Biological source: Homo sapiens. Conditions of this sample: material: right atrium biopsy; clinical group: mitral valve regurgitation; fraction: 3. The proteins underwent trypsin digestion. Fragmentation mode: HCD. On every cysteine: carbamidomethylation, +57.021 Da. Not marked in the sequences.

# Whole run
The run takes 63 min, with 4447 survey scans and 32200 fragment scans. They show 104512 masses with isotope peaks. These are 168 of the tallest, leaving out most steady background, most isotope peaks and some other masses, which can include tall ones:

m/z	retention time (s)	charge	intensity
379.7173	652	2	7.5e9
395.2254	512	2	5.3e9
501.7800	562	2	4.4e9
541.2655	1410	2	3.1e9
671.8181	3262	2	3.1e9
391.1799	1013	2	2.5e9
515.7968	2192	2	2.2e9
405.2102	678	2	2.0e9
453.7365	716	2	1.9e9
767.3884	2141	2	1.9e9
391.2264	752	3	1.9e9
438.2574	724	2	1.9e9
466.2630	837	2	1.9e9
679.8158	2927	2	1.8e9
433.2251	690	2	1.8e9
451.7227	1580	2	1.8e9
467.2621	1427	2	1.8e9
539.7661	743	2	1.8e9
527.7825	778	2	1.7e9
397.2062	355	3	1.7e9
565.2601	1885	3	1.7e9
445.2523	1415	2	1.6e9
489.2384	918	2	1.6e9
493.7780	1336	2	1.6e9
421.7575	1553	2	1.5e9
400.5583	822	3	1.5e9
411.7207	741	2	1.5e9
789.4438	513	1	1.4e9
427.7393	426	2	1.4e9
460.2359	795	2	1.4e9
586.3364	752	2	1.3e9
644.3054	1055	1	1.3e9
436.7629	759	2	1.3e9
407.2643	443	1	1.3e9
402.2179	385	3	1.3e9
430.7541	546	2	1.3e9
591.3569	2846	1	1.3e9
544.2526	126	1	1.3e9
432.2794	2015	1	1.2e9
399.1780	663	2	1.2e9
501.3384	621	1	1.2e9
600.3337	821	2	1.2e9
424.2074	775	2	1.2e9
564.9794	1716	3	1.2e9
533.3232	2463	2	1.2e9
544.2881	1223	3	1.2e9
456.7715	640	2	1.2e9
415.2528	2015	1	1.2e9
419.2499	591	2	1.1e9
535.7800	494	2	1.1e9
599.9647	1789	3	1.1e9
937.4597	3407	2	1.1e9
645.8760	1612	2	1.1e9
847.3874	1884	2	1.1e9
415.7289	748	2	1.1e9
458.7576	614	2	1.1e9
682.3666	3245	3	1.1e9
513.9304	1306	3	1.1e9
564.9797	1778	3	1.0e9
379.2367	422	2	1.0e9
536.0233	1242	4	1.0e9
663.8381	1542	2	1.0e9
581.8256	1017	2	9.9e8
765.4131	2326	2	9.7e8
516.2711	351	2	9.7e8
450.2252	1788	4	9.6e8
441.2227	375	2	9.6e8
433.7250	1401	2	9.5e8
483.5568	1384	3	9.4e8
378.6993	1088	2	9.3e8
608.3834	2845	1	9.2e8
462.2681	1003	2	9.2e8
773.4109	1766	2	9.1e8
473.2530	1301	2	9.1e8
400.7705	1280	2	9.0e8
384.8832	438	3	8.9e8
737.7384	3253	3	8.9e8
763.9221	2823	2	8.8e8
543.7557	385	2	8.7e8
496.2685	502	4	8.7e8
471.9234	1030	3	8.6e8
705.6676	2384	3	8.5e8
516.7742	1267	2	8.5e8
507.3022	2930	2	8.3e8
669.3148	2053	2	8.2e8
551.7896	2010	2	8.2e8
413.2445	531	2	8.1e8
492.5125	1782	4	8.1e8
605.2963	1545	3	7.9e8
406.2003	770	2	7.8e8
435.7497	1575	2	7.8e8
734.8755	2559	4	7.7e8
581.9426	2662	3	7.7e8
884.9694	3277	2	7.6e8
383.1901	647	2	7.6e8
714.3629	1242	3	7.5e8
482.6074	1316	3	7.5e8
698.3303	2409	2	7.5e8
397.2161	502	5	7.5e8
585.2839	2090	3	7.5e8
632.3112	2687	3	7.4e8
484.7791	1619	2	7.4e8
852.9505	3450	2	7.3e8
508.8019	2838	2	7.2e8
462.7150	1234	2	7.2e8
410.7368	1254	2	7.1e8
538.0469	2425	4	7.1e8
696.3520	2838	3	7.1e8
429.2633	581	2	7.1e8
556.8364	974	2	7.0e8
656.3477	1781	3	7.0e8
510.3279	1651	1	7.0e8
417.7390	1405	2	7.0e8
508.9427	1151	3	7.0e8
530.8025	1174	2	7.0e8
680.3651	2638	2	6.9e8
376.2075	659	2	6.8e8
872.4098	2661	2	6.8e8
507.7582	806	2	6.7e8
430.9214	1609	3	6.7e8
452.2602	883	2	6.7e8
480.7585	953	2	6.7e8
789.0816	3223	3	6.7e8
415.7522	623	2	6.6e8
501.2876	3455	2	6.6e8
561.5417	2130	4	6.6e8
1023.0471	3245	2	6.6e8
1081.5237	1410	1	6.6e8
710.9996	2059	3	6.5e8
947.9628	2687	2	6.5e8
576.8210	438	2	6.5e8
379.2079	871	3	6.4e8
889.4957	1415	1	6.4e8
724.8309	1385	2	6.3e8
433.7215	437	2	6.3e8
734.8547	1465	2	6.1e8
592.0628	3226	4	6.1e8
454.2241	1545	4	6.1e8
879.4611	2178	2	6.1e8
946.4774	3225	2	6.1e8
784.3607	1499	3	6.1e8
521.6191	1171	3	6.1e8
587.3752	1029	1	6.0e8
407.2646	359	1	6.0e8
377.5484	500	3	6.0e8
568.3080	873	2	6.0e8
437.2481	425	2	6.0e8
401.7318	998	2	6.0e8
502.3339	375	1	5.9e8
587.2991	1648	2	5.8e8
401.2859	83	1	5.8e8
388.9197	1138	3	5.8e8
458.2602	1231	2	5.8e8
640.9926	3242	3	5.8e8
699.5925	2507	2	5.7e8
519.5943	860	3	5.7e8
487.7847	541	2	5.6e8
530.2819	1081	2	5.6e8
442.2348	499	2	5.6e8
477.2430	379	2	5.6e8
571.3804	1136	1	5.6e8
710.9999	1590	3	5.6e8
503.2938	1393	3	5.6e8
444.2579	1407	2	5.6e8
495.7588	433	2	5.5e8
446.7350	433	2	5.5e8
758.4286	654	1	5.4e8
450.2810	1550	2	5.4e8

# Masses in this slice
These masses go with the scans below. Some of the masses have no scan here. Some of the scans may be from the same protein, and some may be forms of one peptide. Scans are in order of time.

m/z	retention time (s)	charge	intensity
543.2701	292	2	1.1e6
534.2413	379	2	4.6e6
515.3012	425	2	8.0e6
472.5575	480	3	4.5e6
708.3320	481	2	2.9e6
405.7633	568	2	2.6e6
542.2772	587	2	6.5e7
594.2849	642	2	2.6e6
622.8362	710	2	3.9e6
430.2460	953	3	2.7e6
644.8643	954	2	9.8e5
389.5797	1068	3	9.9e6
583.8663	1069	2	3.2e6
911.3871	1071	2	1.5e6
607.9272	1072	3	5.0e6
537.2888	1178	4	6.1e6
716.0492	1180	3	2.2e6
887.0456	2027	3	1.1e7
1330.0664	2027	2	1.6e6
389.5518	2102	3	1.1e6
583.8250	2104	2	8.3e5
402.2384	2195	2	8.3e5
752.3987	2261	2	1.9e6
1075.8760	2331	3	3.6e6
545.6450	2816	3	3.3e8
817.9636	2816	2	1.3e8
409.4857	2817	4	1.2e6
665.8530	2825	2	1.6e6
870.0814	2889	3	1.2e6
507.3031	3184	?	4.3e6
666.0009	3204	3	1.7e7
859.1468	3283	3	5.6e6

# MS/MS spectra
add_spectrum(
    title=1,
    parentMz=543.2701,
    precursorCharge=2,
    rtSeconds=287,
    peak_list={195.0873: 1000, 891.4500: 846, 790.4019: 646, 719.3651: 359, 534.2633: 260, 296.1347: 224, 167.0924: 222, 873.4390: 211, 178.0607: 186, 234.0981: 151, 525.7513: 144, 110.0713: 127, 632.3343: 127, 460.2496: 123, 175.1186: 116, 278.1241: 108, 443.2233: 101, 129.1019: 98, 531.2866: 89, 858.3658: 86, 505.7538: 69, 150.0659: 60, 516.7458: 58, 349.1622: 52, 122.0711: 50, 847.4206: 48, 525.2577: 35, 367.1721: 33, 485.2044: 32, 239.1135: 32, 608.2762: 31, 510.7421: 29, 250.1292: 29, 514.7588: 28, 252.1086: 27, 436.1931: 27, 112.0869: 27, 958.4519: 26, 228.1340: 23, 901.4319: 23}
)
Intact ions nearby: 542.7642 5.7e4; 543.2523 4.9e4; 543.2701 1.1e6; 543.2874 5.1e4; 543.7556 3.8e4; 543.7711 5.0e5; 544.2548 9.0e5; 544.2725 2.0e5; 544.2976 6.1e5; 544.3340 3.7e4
Candidate: GHTASTAPSTR, probability 99%
Protein: Xin actin-binding repeat-containing protein 1 (XIRP1, Q702N8)
Annotated peaks:
y1: 175.1186
y4: 460.2496
y5: 531.2866
y6: 632.3343
y7: 719.3651
y8: 790.4019
y9: 891.4500
y10++: 514.7588
b2: 195.0873
b3: 296.1347
b4: 367.1721
y4-NH3: 443.2233
y9-H2O: 873.4390
y10-H2O++: 505.7538
b3-H2O: 278.1241
b4-H2O: 349.1622
b5-H2O: 436.1931
b7-H2O: 608.2762
a2: 167.0924
precursor-H2O++: 534.2633
int(HT): 239.1135
imm(H): 110.0713
imm(R-NH3): 112.0869

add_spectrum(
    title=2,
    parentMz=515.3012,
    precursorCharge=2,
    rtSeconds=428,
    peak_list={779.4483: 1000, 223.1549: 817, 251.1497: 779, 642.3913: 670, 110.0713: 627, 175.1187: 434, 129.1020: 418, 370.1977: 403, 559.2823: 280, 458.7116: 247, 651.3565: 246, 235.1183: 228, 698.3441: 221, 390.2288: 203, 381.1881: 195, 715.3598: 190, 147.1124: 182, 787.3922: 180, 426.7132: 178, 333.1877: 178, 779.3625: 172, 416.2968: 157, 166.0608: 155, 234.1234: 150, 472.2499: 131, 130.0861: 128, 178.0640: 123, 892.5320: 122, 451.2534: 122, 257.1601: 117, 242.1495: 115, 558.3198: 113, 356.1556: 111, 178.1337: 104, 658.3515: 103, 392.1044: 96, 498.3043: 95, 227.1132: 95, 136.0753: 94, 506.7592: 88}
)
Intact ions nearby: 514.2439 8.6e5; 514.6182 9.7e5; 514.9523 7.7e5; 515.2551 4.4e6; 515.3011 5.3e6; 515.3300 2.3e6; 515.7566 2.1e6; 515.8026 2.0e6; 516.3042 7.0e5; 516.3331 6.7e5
Candidate: HIHPELRK, probability 99%
Protein: Xin actin-binding repeat-containing protein 1 (XIRP1, Q702N8) (or a close relative)
Annotated peaks:
y1: 147.1124
y3: 416.2968
y5: 642.3913
y6: 779.4483
y6++: 390.2288
y7: 892.5320
b2: 251.1497
y1-H2O: 129.1020
y1-NH3: 130.0861
b3-H2O: 370.1977
a2: 223.1549
int(HP): 235.1183
imm(H): 110.0713

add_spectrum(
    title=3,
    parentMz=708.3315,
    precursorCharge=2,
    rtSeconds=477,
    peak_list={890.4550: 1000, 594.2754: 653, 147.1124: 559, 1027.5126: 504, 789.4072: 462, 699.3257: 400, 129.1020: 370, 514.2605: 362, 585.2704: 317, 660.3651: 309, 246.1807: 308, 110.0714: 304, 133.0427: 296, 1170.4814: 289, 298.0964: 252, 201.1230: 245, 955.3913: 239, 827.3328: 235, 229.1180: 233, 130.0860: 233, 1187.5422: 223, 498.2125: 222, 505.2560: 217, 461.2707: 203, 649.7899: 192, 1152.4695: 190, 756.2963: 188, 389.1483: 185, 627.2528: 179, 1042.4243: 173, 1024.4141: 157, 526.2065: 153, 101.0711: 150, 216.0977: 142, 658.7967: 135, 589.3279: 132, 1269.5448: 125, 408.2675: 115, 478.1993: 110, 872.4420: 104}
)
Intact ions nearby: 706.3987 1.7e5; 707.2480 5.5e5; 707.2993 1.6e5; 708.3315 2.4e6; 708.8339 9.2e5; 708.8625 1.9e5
Candidate: VECHTEAQSQVK, probability 99%
Protein: Xin actin-binding repeat-containing protein 1 (XIRP1, Q702N8)
Annotated peaks:
y1: 147.1124
y2: 246.1807
y4: 461.2707
y5: 589.3279
y6: 660.3651
y7: 789.4072
y8: 890.4550
y9: 1027.5126
y9++: 514.2605
y10: 1187.5422
y10++: 594.2754
y11++: 658.7967
b2: 229.1180
b3: 389.1483
b4: 526.2065
b5: 627.2528
b6: 756.2963
b7: 827.3328
b8: 955.3913
b8++: 478.1993
b9: 1042.4243
b10: 1170.4814
b11: 1269.5448
y1-H2O: 129.1020
y1-NH3: 130.0860
y8-H2O: 872.4420
y9-H2O++: 505.2560
y10-H2O++: 585.2704
y11-H2O++: 649.7899
b9-H2O: 1024.4141
b10-H2O: 1152.4695
a2: 201.1230
a4: 498.2125
precursor-H2O++: 699.3257
int(QS): 216.0977
int(CH): 298.0964
imm(Q): 101.0711
imm(H): 110.0714
imm(C(cam)): 133.0427

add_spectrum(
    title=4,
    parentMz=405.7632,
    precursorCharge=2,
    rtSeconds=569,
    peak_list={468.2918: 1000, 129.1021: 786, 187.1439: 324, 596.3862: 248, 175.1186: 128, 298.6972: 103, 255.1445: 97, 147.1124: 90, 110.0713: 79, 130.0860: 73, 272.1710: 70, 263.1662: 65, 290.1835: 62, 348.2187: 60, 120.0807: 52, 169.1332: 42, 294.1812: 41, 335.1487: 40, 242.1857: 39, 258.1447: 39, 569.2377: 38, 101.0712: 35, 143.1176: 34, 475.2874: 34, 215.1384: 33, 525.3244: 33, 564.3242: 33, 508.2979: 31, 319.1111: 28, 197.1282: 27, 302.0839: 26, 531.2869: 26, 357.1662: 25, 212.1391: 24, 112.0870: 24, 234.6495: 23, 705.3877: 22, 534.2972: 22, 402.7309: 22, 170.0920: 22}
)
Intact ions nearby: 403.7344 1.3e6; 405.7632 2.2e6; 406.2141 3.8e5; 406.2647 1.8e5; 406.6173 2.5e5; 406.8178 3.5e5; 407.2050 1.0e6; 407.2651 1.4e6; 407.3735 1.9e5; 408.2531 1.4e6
Candidate: TLKPVPR, probability 98%
Protein: Leiomodin-3 (LMOD3, Q0VAK6)
Annotated peaks:
y1: 175.1186
y2: 272.1710
y4: 468.2918
y4++: 234.6495
y5: 596.3862
y5++: 298.6972
b2: 215.1384
y2-NH3: 255.1445
y5-NH3++: 290.1835
b2-H2O: 197.1282
a2: 187.1439
int(LK): 242.1857
int(PVP): 294.1812
imm(R-NH3): 112.0870

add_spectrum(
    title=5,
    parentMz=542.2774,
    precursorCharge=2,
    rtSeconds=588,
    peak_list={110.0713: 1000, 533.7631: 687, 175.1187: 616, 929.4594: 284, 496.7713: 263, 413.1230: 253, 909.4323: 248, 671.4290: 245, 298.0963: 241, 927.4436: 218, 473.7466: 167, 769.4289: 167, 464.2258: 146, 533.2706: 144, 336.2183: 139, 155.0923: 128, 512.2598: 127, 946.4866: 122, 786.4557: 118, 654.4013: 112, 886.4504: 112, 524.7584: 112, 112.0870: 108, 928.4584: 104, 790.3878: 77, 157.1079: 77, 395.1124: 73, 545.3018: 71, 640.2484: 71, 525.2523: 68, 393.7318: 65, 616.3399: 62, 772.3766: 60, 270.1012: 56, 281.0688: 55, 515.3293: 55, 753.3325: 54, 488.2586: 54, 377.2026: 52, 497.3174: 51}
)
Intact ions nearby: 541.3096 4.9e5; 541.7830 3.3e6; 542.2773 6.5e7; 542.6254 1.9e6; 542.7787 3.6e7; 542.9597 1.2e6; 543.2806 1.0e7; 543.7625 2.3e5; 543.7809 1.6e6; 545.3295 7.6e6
Candidate: HCDNLLRR, probability 99%
Protein: Acylglycerol kinase, mitochondrial (AGK, Q53H12)
Annotated peaks:
y1: 175.1187
y5: 671.4290
y5++: 336.2183
y6: 786.4557
y6++: 393.7318
y7: 946.4866
y7++: 473.7466
b2: 298.0963
b3: 413.1230
b5: 640.2484
b6: 753.3325
b7: 909.4323
y1-H2O: 157.1079
y5-NH3: 654.4013
y6-NH3: 769.4289
y7-NH3: 929.4594
b3-H2O: 395.1124
a2: 270.1012
precursor-H2O++: 533.2706
precursor-NH3++: 533.7631
int(NLLR): 497.3174
imm(H): 110.0713
imm(R-NH3): 112.0870

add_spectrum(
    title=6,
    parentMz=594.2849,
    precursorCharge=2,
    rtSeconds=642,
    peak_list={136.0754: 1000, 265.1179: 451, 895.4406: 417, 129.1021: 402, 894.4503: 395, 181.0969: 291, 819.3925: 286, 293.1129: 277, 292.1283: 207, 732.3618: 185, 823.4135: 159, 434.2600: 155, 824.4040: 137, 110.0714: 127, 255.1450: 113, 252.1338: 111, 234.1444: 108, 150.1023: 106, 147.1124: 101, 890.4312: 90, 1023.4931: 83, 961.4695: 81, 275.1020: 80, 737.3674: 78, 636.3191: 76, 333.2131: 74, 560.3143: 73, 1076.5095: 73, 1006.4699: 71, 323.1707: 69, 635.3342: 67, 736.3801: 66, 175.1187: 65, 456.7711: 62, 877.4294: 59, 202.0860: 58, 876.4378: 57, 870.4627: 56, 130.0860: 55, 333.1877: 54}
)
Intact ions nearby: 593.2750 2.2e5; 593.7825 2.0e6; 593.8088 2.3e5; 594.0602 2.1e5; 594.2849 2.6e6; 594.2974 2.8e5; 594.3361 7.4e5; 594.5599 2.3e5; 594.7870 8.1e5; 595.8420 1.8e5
Candidate: EPAASGDVQGTR, probability 90%
Protein: Xin actin-binding repeat-containing protein 1 (XIRP1, Q702N8)
Annotated peaks:
y1: 175.1187
y3: 333.1877
y5: 560.3143
y7: 732.3618
y8: 819.3925
y9: 890.4312
y10: 961.4695
Probable second peptide in the scan: YQASTSNTVSK/2 at m/z 593.29, with y1 147.1124, y2 234.1444, b2 292.1283, y3 333.2131, y4 434.2600, y6 635.3342, y7 736.3801, y8 823.4135, y9 894.4503

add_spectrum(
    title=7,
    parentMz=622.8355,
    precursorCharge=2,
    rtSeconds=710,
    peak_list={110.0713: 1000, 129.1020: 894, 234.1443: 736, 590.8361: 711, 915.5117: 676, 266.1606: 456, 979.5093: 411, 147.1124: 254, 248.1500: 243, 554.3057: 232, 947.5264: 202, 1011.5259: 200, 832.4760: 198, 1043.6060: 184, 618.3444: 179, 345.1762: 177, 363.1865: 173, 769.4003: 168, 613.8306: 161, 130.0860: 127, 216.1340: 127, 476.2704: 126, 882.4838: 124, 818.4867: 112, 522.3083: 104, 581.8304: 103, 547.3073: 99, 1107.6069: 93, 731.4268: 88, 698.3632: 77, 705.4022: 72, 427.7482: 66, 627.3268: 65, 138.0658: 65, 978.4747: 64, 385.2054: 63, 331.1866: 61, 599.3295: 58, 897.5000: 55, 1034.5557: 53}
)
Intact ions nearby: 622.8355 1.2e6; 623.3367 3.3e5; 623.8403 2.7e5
Candidate: HKM[Oxidation]TIAALESK, probability 99%
Protein: Myosin-14 (MYH14, Q7Z406)
Annotated peaks:
y1: 147.1124
y2: 234.1443
y3: 363.1865
y4: 476.2704
y5: 547.3073
y6: 618.3444
y7: 731.4268
y8: 832.4760
y9: 979.5093
y10: 1107.6069
y10++: 554.3057
b2: 266.1606
b5: 627.3268
b6: 698.3632
b7: 769.4003
b7++: 385.2054
b8: 882.4838
b9: 1011.5259
y1-H2O: 129.1020
y1-NH3: 130.0860
y2-H2O: 216.1340
y3-H2O: 345.1762
y9-CH4SO: 915.5117
y10-CH4SO: 1043.6060
y10-CH4SO++: 522.3083
b2-H2O: 248.1500
b7-CH4SO: 705.4022
b8-CH4SO: 818.4867
b9-CH4SO: 947.5264
b10-CH4SO: 1034.5557
a5: 599.3295
precursor-CH4SO++: 590.8361
precursor-H2O++: 613.8306
imm(H): 110.0713

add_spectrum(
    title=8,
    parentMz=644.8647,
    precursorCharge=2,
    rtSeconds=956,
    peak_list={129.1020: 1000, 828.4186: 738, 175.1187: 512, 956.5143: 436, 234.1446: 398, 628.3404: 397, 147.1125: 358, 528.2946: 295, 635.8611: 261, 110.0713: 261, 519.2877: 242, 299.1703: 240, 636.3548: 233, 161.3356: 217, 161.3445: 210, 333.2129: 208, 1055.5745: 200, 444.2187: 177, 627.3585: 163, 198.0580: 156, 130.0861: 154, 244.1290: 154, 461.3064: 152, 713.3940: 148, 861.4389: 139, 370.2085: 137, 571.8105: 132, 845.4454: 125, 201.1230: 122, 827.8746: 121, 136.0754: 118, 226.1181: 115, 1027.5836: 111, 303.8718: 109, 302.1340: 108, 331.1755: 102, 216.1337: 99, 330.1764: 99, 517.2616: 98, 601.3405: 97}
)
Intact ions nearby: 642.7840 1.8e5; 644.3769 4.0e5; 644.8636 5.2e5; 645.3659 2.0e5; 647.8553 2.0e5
Candidate: RIDTNLN[Deamidated]KVSK, probability 99%
Protein: Succinate dehydrogenase [ubiquinone] iron-sulfur subunit, mitochondrial (SDHB, P21912)
Annotated peaks:
y1: 147.1125
y2: 234.1446
y3: 333.2129
y4: 461.3064
b6: 713.3940
b7: 828.4186
b8: 956.5143
b9: 1055.5745
b9++: 528.2946
b10++: 571.8105
y1-H2O: 129.1020
y1-NH3: 130.0861
y2-H2O: 216.1337
b9-H2O++: 519.2877
a9: 1027.5836
precursor-H2O++: 635.8611
precursor-NH3++: 636.3548
int(N[Deamidated]K): 244.1290

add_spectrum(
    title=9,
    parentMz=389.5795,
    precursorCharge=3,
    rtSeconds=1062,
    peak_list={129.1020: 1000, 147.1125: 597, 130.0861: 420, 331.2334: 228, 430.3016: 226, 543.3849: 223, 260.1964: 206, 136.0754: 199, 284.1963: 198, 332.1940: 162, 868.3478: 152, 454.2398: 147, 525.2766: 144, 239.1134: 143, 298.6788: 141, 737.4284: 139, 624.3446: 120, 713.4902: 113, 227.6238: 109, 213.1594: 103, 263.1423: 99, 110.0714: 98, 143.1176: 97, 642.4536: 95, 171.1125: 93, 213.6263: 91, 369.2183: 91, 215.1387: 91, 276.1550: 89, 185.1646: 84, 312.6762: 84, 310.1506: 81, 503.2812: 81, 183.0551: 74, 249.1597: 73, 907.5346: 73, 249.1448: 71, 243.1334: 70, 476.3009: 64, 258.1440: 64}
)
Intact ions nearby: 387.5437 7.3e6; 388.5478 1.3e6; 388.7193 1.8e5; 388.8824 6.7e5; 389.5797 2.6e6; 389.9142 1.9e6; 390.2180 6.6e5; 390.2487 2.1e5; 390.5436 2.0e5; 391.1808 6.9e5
Candidate: SKTHAVLVALK, probability 99%
Protein: Proteasome subunit alpha type-1 (PSMA1, P25786)
Annotated peaks:
y1: 147.1125
y2: 260.1964
y3: 331.2334
y4: 430.3016
y5: 543.3849
y6: 642.4536
y7: 713.4902
y9++: 476.3009
b4: 454.2398
b4++: 227.6238
b5: 525.2766
b5++: 263.1423
b6: 624.3446
b6++: 312.6762
b7: 737.4284
b7++: 369.2183
b9: 907.5346
y1-H2O: 129.1020
y1-NH3: 130.0861
int(AV-CO): 143.1176
int(AV): 171.1125
int(VL-CO): 185.1646
int(VL): 213.1594
int(TH): 239.1134
int(AVL): 284.1963
int(THA): 310.1506
imm(H): 110.0714

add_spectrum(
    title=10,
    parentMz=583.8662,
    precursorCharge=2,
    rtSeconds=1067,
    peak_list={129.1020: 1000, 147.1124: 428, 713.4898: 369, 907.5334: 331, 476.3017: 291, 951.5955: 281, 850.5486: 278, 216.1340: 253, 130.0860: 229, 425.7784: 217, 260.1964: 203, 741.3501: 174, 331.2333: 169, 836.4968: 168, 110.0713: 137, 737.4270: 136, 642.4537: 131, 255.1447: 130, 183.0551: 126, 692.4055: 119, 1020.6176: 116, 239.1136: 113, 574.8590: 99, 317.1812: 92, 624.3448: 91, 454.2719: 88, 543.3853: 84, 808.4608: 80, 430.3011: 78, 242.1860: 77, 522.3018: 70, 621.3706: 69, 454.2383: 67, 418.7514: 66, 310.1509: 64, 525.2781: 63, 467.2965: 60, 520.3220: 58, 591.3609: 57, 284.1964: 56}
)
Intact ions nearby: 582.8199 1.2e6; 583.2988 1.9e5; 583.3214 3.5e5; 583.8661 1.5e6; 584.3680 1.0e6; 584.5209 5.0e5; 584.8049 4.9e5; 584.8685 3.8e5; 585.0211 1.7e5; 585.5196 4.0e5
Same neutral mass as scan 9, at another charge and at about the same time. The peaks in common include scan 9's y1, y2, y3, y4, y5, y6, y7 and y9++.
Candidate: SKTHAVLVALK, probability 99%
Protein: Proteasome subunit alpha type-1 (PSMA1, P25786)
Annotated peaks:
y1: 147.1124
y2: 260.1964
y3: 331.2333
y4: 430.3011
y5: 543.3853
y6: 642.4537
y7: 713.4898
y8: 850.5486
y8++: 425.7784
y9: 951.5955
y9++: 476.3017
b2: 216.1340
b3: 317.1812
b4: 454.2383
b5: 525.2781
b6: 624.3448
b7: 737.4270
b8: 836.4968
b8++: 418.7514
b9: 907.5334
b9++: 454.2719
b10: 1020.6176
y1-H2O: 129.1020
y1-NH3: 130.0860
y2-H2O: 242.1860
y9-H2O++: 467.2965
precursor-H2O++: 574.8590
int(TH): 239.1136
int(AVL): 284.1964
int(THA): 310.1509
imm(H): 110.0713

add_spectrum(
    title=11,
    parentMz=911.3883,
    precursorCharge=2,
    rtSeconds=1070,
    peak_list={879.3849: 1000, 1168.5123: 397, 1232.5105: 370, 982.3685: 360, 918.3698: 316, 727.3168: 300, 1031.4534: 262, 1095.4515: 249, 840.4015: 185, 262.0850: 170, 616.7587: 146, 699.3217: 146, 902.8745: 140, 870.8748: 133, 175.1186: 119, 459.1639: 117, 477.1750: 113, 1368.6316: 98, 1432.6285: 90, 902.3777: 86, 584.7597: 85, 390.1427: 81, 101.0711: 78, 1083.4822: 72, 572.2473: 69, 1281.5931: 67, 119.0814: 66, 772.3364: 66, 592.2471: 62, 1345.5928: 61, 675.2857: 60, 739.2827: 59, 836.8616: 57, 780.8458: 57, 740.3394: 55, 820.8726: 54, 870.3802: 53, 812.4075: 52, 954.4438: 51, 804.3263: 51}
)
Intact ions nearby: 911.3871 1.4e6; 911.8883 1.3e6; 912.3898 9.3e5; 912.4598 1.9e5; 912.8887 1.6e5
Candidate: TCQSLHINEM[Oxidation]CQER, probability 99%
Protein: von Willebrand factor (VWF, P04275)
Annotated peaks:
y1: 175.1186
y4: 592.2471
y5: 739.2827
y7: 982.3685
y8: 1095.4515
y9: 1232.5105
y9++: 616.7587
y10: 1345.5928
y11: 1432.6285
y12++: 780.8458
b2: 262.0850
b3: 390.1427
b4: 477.1750
b6: 727.3168
b7: 840.4015
b8: 954.4438
b9: 1083.4822
y5-CH4SO: 675.2857
y6-CH4SO: 804.3263
y7-CH4SO: 918.3698
y8-CH4SO: 1031.4534
y9-CH4SO: 1168.5123
y9-CH4SO++: 584.7597
y10-CH4SO: 1281.5931
y11-CH4SO: 1368.6316
y12-NH3++: 772.3364
b4-H2O: 459.1639
b5-H2O: 572.2473
a6: 699.3217
a7: 812.4075
precursor-CH4SO++: 879.3849
precursor-H2O++: 902.3777
precursor-NH3++: 902.8745
imm(Q): 101.0711

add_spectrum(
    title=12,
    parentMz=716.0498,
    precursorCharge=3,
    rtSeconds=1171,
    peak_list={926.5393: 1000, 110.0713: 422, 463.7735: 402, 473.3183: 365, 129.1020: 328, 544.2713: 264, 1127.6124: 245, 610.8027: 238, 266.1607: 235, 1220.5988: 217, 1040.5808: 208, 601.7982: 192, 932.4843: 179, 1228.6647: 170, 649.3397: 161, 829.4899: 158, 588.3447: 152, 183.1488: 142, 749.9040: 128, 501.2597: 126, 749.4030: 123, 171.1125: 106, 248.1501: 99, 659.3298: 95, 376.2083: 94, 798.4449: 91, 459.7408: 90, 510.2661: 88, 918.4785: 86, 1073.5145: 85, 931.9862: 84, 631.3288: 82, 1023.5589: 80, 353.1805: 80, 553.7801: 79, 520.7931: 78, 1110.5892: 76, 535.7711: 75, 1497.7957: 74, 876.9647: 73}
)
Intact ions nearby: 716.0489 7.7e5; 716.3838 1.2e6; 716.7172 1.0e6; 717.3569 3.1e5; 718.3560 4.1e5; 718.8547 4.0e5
Candidate: HKQGPTPTATSNPIQDGLRK, probability 99%
Protein: Xin actin-binding repeat-containing protein 1 (XIRP1, Q702N8)
Annotated peaks:
y4: 473.3183
y5: 588.3447
y7: 829.4899
y8: 926.5393
y8++: 463.7735
y9: 1040.5808
y9++: 520.7931
y10: 1127.6124
y11: 1228.6647
y14: 1497.7957
y14++: 749.4030
y17++: 876.9647
b2: 266.1607
b6: 649.3397
b9: 918.4785
b9++: 459.7408
b10++: 510.2661
b11++: 553.7801
b12: 1220.5988
b12++: 610.8027
b13++: 659.3298
y1-H2O: 129.1020
y9-NH3: 1023.5589
y10-NH3: 1110.5892
y18-H2O++: 931.9862
y18-NH3++: 932.4843
b2-H2O: 248.1501
b3-H2O: 376.2083
b6-H2O: 631.3288
b10-H2O++: 501.2597
b12-H2O++: 601.7982
int(GL): 171.1125
int(GPTP): 353.1805
imm(H): 110.0713
y14++ isotope: 749.9040

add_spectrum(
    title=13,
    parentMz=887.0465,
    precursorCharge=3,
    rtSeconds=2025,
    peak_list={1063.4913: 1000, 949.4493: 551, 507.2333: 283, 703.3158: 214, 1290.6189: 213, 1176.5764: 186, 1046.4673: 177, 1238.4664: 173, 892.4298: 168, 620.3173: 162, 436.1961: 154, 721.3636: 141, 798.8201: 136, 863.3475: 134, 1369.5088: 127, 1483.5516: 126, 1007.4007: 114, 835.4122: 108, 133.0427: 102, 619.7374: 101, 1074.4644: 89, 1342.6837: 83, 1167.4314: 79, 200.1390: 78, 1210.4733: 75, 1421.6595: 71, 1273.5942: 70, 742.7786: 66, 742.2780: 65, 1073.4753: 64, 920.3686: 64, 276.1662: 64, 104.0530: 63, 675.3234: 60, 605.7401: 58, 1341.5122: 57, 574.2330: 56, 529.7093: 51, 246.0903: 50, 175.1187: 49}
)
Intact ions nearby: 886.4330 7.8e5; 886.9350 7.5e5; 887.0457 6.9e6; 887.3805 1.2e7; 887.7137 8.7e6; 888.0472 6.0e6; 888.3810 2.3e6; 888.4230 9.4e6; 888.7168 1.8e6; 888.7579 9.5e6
Candidate: SCREGICGSCAMNINGGNTLACTR, probability 99%
Protein: Succinate dehydrogenase [ubiquinone] iron-sulfur subunit, mitochondrial (SDHB, P21912)
Annotated peaks:
y1: 175.1187
y2: 276.1662
y3: 436.1961
y4: 507.2333
y5: 620.3173
y6: 721.3636
y7: 835.4122
y8: 892.4298
y9: 949.4493
y10: 1063.4913
y11: 1176.5764
y12: 1290.6189
y13: 1421.6595
b6: 703.3158
b7: 863.3475
b8: 920.3686
b9: 1007.4007
b10: 1167.4314
b11: 1238.4664
b11++: 619.7374
b12: 1369.5088
b13: 1483.5516
b13++: 742.2780
b14++: 798.8201
y10-NH3: 1046.4673
y12-NH3: 1273.5942
a6: 675.3234
a11: 1210.4733
a12: 1341.5122
int(MN): 246.0903
imm(M): 104.0530
imm(C(cam)): 133.0427
b13++ isotope: 742.7786

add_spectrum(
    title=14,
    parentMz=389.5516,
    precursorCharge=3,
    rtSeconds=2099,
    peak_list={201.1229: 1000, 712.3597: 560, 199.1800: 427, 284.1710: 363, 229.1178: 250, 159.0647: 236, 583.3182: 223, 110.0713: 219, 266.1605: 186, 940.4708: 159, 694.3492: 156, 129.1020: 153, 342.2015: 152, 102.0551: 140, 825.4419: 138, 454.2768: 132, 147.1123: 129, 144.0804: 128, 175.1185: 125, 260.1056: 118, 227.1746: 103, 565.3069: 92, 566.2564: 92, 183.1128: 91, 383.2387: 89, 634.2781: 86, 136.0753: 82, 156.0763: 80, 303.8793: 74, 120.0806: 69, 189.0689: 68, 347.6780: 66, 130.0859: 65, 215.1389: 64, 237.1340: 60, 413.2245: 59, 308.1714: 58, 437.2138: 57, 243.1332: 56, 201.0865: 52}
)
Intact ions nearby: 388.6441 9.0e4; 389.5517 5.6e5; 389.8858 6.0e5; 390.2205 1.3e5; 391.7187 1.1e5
Candidate: LLDIEEAVHK, probability 99%
Protein: Xin actin-binding repeat-containing protein 1 (XIRP1, Q702N8)
Annotated peaks:
y1: 147.1123
y2: 284.1710
y3: 383.2387
y4: 454.2768
y5: 583.3182
y6: 712.3597
y7: 825.4419
y7++: 413.2245
y8: 940.4708
b2: 227.1746
b3: 342.2015
y1-H2O: 129.1020
y1-NH3: 130.0859
y2-H2O: 266.1605
y5-H2O: 565.3069
y6-H2O: 694.3492
y6-H2O++: 347.6780
a2: 199.1800
int(EA): 201.0865
int(LD-CO): 201.1229
int(IE-CO): 215.1389
int(LD): 229.1178
int(VH): 237.1340
int(IE): 243.1332
int(AVH): 308.1714
int(EAVH): 437.2138
imm(E): 102.0551
imm(H): 110.0713

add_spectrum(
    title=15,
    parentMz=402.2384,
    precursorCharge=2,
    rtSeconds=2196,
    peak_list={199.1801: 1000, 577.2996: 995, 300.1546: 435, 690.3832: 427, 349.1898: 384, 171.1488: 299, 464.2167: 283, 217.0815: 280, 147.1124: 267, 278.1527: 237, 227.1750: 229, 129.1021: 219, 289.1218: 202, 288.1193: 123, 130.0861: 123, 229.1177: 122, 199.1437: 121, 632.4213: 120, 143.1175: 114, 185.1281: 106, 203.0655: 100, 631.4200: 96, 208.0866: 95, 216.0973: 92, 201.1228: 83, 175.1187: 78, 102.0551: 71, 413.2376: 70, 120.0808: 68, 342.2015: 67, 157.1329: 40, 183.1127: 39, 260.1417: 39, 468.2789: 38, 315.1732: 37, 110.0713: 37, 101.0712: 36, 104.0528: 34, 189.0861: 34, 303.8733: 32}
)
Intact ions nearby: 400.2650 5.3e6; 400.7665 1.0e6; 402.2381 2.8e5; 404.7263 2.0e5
Candidate: LLLDAMK, probability 99%
Protein: Mitochondrial inner membrane protease ATP23 homolog (ATP23, Q9Y6H3)
Annotated peaks:
y1: 147.1124
y2: 278.1527
y3: 349.1898
y4: 464.2167
y5: 577.2996
y6: 690.3832
b2: 227.1750
y1-H2O: 129.1021
y1-NH3: 130.0861
y2-H2O: 260.1417
a2: 199.1801
int(LD-CO): 201.1228
int(LD): 229.1177
int(LDA): 300.1546
int(LLD): 342.2015
int(LLDA): 413.2376
imm(M): 104.0528

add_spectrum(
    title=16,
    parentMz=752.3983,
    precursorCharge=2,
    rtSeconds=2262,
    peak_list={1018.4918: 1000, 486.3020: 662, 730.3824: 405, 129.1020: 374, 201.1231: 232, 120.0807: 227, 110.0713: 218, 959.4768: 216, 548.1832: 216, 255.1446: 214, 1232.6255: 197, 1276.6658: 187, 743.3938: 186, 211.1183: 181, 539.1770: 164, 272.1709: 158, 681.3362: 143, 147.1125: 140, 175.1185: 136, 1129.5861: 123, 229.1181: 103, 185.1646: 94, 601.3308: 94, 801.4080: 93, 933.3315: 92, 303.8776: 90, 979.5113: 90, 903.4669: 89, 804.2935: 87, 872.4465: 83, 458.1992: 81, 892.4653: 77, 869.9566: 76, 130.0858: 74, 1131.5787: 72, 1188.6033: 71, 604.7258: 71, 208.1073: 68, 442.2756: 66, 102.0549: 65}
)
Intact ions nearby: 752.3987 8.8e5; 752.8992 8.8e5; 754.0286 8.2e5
Candidate: ARFGLSAAEDITPR, probability 99%
Protein: Protein PAXX (PAXX, Q9BUH6)
Annotated peaks:
y1: 175.1185
y2: 272.1709
y4: 486.3020
y5: 601.3308
y7: 801.4080
y8: 872.4465
y9: 959.4768
y11: 1129.5861
b9: 903.4669
b10: 1018.4918
b11: 1131.5787
b12: 1232.6255
y2-NH3: 255.1446
b2-NH3: 211.1183
precursor-H2O++: 743.3938
int(LS): 201.1231
int(DI): 229.1181
imm(E): 102.0549
imm(F): 120.0807

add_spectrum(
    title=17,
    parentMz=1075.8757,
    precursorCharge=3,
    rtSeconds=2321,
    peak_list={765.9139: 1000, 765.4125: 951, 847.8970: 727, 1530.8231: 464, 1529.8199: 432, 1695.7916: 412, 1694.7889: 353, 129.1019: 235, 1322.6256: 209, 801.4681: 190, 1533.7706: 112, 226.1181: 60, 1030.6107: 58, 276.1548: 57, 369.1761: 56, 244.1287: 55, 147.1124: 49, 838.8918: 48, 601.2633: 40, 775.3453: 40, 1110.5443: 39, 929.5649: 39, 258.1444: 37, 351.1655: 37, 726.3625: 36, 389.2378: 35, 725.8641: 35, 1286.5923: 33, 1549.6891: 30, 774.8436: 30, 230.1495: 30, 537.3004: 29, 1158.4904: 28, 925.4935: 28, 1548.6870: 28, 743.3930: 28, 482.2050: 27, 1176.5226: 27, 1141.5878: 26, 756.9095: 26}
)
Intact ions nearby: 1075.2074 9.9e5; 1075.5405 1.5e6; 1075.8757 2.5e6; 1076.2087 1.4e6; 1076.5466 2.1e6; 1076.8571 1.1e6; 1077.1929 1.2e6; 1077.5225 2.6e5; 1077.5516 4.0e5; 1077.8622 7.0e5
Candidate: no confident match

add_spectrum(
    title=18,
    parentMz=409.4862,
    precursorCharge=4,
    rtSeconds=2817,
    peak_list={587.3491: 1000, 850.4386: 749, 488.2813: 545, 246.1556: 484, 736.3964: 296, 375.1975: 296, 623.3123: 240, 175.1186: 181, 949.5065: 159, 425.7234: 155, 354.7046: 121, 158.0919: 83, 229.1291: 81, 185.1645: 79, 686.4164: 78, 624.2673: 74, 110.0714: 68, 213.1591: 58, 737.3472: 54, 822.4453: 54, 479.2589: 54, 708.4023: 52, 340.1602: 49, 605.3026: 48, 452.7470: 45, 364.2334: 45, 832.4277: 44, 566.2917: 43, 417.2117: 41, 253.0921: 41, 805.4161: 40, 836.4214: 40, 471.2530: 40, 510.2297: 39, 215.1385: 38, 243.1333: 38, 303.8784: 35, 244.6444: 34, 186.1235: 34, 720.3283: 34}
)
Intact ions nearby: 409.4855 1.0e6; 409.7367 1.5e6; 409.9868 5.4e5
Candidate: LLHDSGLNVVVLEAR, probability 99%
Protein: Amine oxidase [flavin-containing] B (MAOB, P27338)
Annotated peaks:
y1: 175.1186
y2: 246.1556
y3: 375.1975
y4: 488.2813
y4++: 244.6444
y5: 587.3491
y6: 686.4164
b3: 364.2334
b4: 479.2589
b5: 566.2917
b6: 623.3123
b7: 736.3964
b8: 850.4386
b8++: 425.7234
b9: 949.5065
y1-NH3: 158.0919
y2-NH3: 229.1291
y4-NH3: 471.2530
b6-H2O: 605.3026
b8-H2O: 832.4277
b8-NH3++: 417.2117
a7: 708.4023
a8: 822.4453
int(VL-CO): 185.1645
int(VL): 213.1591
int(LE-CO): 215.1385
int(LE): 243.1333
int(HD): 253.0921
imm(H): 110.0714

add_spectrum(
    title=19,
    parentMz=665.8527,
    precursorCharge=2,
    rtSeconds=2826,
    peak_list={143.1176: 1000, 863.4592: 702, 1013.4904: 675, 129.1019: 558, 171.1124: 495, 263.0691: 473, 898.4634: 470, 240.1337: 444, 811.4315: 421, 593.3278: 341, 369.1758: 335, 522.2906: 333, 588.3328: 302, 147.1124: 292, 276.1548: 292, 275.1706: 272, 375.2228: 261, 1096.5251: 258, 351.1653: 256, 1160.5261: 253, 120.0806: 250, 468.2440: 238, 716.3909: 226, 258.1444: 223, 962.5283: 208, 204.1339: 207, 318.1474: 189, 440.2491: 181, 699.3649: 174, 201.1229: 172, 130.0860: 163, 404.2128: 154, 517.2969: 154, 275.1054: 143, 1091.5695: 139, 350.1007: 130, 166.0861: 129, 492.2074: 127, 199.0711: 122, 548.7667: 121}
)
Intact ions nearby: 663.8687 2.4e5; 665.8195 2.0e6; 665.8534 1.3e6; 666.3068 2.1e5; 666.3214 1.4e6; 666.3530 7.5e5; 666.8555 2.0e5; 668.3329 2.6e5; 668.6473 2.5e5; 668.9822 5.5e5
Candidate: [Gln->pyro-Glu]-QKEVFQALEAGK, probability 99%
Protein: Xin actin-binding repeat-containing protein 1 (XIRP1, Q702N8)
Annotated peaks:
y1: 147.1124
y2: 204.1339
y3: 275.1706
y4: 404.2128
y5: 517.2969
y6: 588.3328
y7: 716.3909
y8: 863.4592
y9: 962.5283
y10: 1091.5695
b2: 240.1337
b3: 369.1758
b4: 468.2440
y1-H2O: 129.1019
y1-NH3: 130.0860
y3-NH3: 258.1444
y7-NH3: 699.3649
b3-H2O: 351.1653
a4: 440.2491
imm(F): 120.0806

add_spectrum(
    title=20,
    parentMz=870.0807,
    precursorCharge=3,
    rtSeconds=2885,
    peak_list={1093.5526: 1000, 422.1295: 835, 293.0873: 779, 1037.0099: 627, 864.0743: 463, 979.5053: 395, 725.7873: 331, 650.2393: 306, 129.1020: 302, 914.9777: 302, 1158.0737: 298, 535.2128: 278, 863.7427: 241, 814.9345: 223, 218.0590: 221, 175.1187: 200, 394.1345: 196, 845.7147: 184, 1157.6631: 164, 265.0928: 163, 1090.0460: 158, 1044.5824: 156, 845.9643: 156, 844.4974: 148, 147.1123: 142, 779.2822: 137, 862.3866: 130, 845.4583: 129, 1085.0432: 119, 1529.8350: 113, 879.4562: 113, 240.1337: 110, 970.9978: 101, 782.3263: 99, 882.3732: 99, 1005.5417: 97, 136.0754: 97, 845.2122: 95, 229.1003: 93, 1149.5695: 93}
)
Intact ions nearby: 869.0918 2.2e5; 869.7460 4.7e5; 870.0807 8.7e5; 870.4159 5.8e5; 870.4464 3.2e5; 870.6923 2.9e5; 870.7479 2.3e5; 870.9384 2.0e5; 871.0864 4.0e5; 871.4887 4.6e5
Candidate: unassigned

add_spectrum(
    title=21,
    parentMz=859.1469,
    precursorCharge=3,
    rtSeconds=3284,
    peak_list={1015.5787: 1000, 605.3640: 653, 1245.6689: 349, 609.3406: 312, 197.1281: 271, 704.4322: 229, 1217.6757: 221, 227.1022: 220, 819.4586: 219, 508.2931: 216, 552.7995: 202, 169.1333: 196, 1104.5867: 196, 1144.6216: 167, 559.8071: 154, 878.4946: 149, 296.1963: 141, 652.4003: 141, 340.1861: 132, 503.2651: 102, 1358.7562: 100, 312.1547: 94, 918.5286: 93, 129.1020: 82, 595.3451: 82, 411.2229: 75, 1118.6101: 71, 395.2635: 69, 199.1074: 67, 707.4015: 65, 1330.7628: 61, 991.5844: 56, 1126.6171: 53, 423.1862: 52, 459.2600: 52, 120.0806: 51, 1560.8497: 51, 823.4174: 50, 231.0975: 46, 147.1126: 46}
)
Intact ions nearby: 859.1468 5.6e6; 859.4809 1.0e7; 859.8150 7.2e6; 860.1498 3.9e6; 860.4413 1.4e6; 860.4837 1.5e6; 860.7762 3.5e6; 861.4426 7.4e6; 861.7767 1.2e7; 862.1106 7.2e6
Candidate: VPVVKEPEPEIITEPVDVPTFLK, probability 99%
Protein: Ankyrin repeat domain-containing protein 1 (ANKRD1, Q15327)
Annotated peaks:
y1: 147.1126
y5: 605.3640
y6: 704.4322
y7: 819.4586
y8: 918.5286
y9: 1015.5787
y9++: 508.2931
y10: 1144.6216
y11: 1245.6689
y12: 1358.7562
b2: 197.1281
b3: 296.1963
b4: 395.2635
b6: 652.4003
b8: 878.4946
b10: 1104.5867
b10++: 552.7995
b11: 1217.6757
b11++: 609.3406
b12: 1330.7628
b14: 1560.8497
y1-H2O: 129.1020
y10-H2O: 1126.6171
b13-H2O++: 707.4015
a2: 169.1333
int(PT): 199.1074
int(EP): 227.1022
int(TE): 231.0975
int(PVD): 312.1547
int(PEI): 340.1861
int(PVDV): 411.2229
int(PTFL): 459.2600
imm(F): 120.0806

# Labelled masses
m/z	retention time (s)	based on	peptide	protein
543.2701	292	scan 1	GHTASTAPSTR	XIRP1
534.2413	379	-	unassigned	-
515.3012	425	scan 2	HIHPELRK	XIRP1 (or a close relative)
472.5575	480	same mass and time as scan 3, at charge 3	VECHTEAQSQVK	XIRP1
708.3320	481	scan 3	VECHTEAQSQVK	XIRP1
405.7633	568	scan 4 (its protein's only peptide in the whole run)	TLKPVPR	LMOD3 (rests on one peptide)
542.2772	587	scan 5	HCDNLLRR	AGK
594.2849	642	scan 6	EPAASGDVQGTR	XIRP1
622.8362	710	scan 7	HKM[Oxidation]TIAALESK	MYH14
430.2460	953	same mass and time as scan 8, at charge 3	RIDTNLN[Deamidated]KVSK	SDHB
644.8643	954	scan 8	RIDTNLN[Deamidated]KVSK	SDHB
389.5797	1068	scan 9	SKTHAVLVALK	PSMA1
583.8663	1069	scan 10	SKTHAVLVALK	PSMA1
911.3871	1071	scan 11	TCQSLHINEM[Oxidation]CQER	VWF
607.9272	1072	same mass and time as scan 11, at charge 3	TCQSLHINEM[Oxidation]CQER	VWF
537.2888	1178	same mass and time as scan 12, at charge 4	HKQGPTPTATSNPIQDGLRK	XIRP1
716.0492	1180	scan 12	HKQGPTPTATSNPIQDGLRK	XIRP1
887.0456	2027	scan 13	SCREGICGSCAMNINGGNTLACTR	SDHB
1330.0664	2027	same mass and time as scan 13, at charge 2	SCREGICGSCAMNINGGNTLACTR	SDHB
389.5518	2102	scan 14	LLDIEEAVHK	XIRP1
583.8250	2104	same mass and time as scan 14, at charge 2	LLDIEEAVHK	XIRP1
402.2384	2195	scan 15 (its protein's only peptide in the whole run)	LLLDAMK	ATP23 (rests on one peptide)
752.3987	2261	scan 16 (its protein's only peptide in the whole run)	ARFGLSAAEDITPR	PAXX (rests on one peptide)
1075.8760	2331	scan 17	unassigned	-
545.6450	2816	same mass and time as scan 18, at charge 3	LLHDSGLNVVVLEAR	MAOB
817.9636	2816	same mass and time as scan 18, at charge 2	LLHDSGLNVVVLEAR	MAOB
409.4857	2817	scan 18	LLHDSGLNVVVLEAR	MAOB
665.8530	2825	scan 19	[Gln->pyro-Glu]-QKEVFQALEAGK	XIRP1
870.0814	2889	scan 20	unassigned	-
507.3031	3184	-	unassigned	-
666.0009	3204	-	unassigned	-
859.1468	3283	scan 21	VPVVKEPEPEIITEPVDVPTFLK	ANKRD1

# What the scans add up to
- Scans 1, 2, 3, 6, 12, 14 and 19: 7 peptides of Xin actin-binding repeat-containing protein 1 (XIRP1, Q702N8). These scans cover residues 60-67, 181-192, 696-707, 1076-1095, 1547-1556, 1615-1626 and 1635-1645 of its 1843 residues. 1 of the peptides could also come from a close relative.
- Scans 8 and 13: 2 peptides of Succinate dehydrogenase [ubiquinone] iron-sulfur subunit, mitochondrial (SDHB, P21912). These scans cover residues 92-126 of its 280 residues.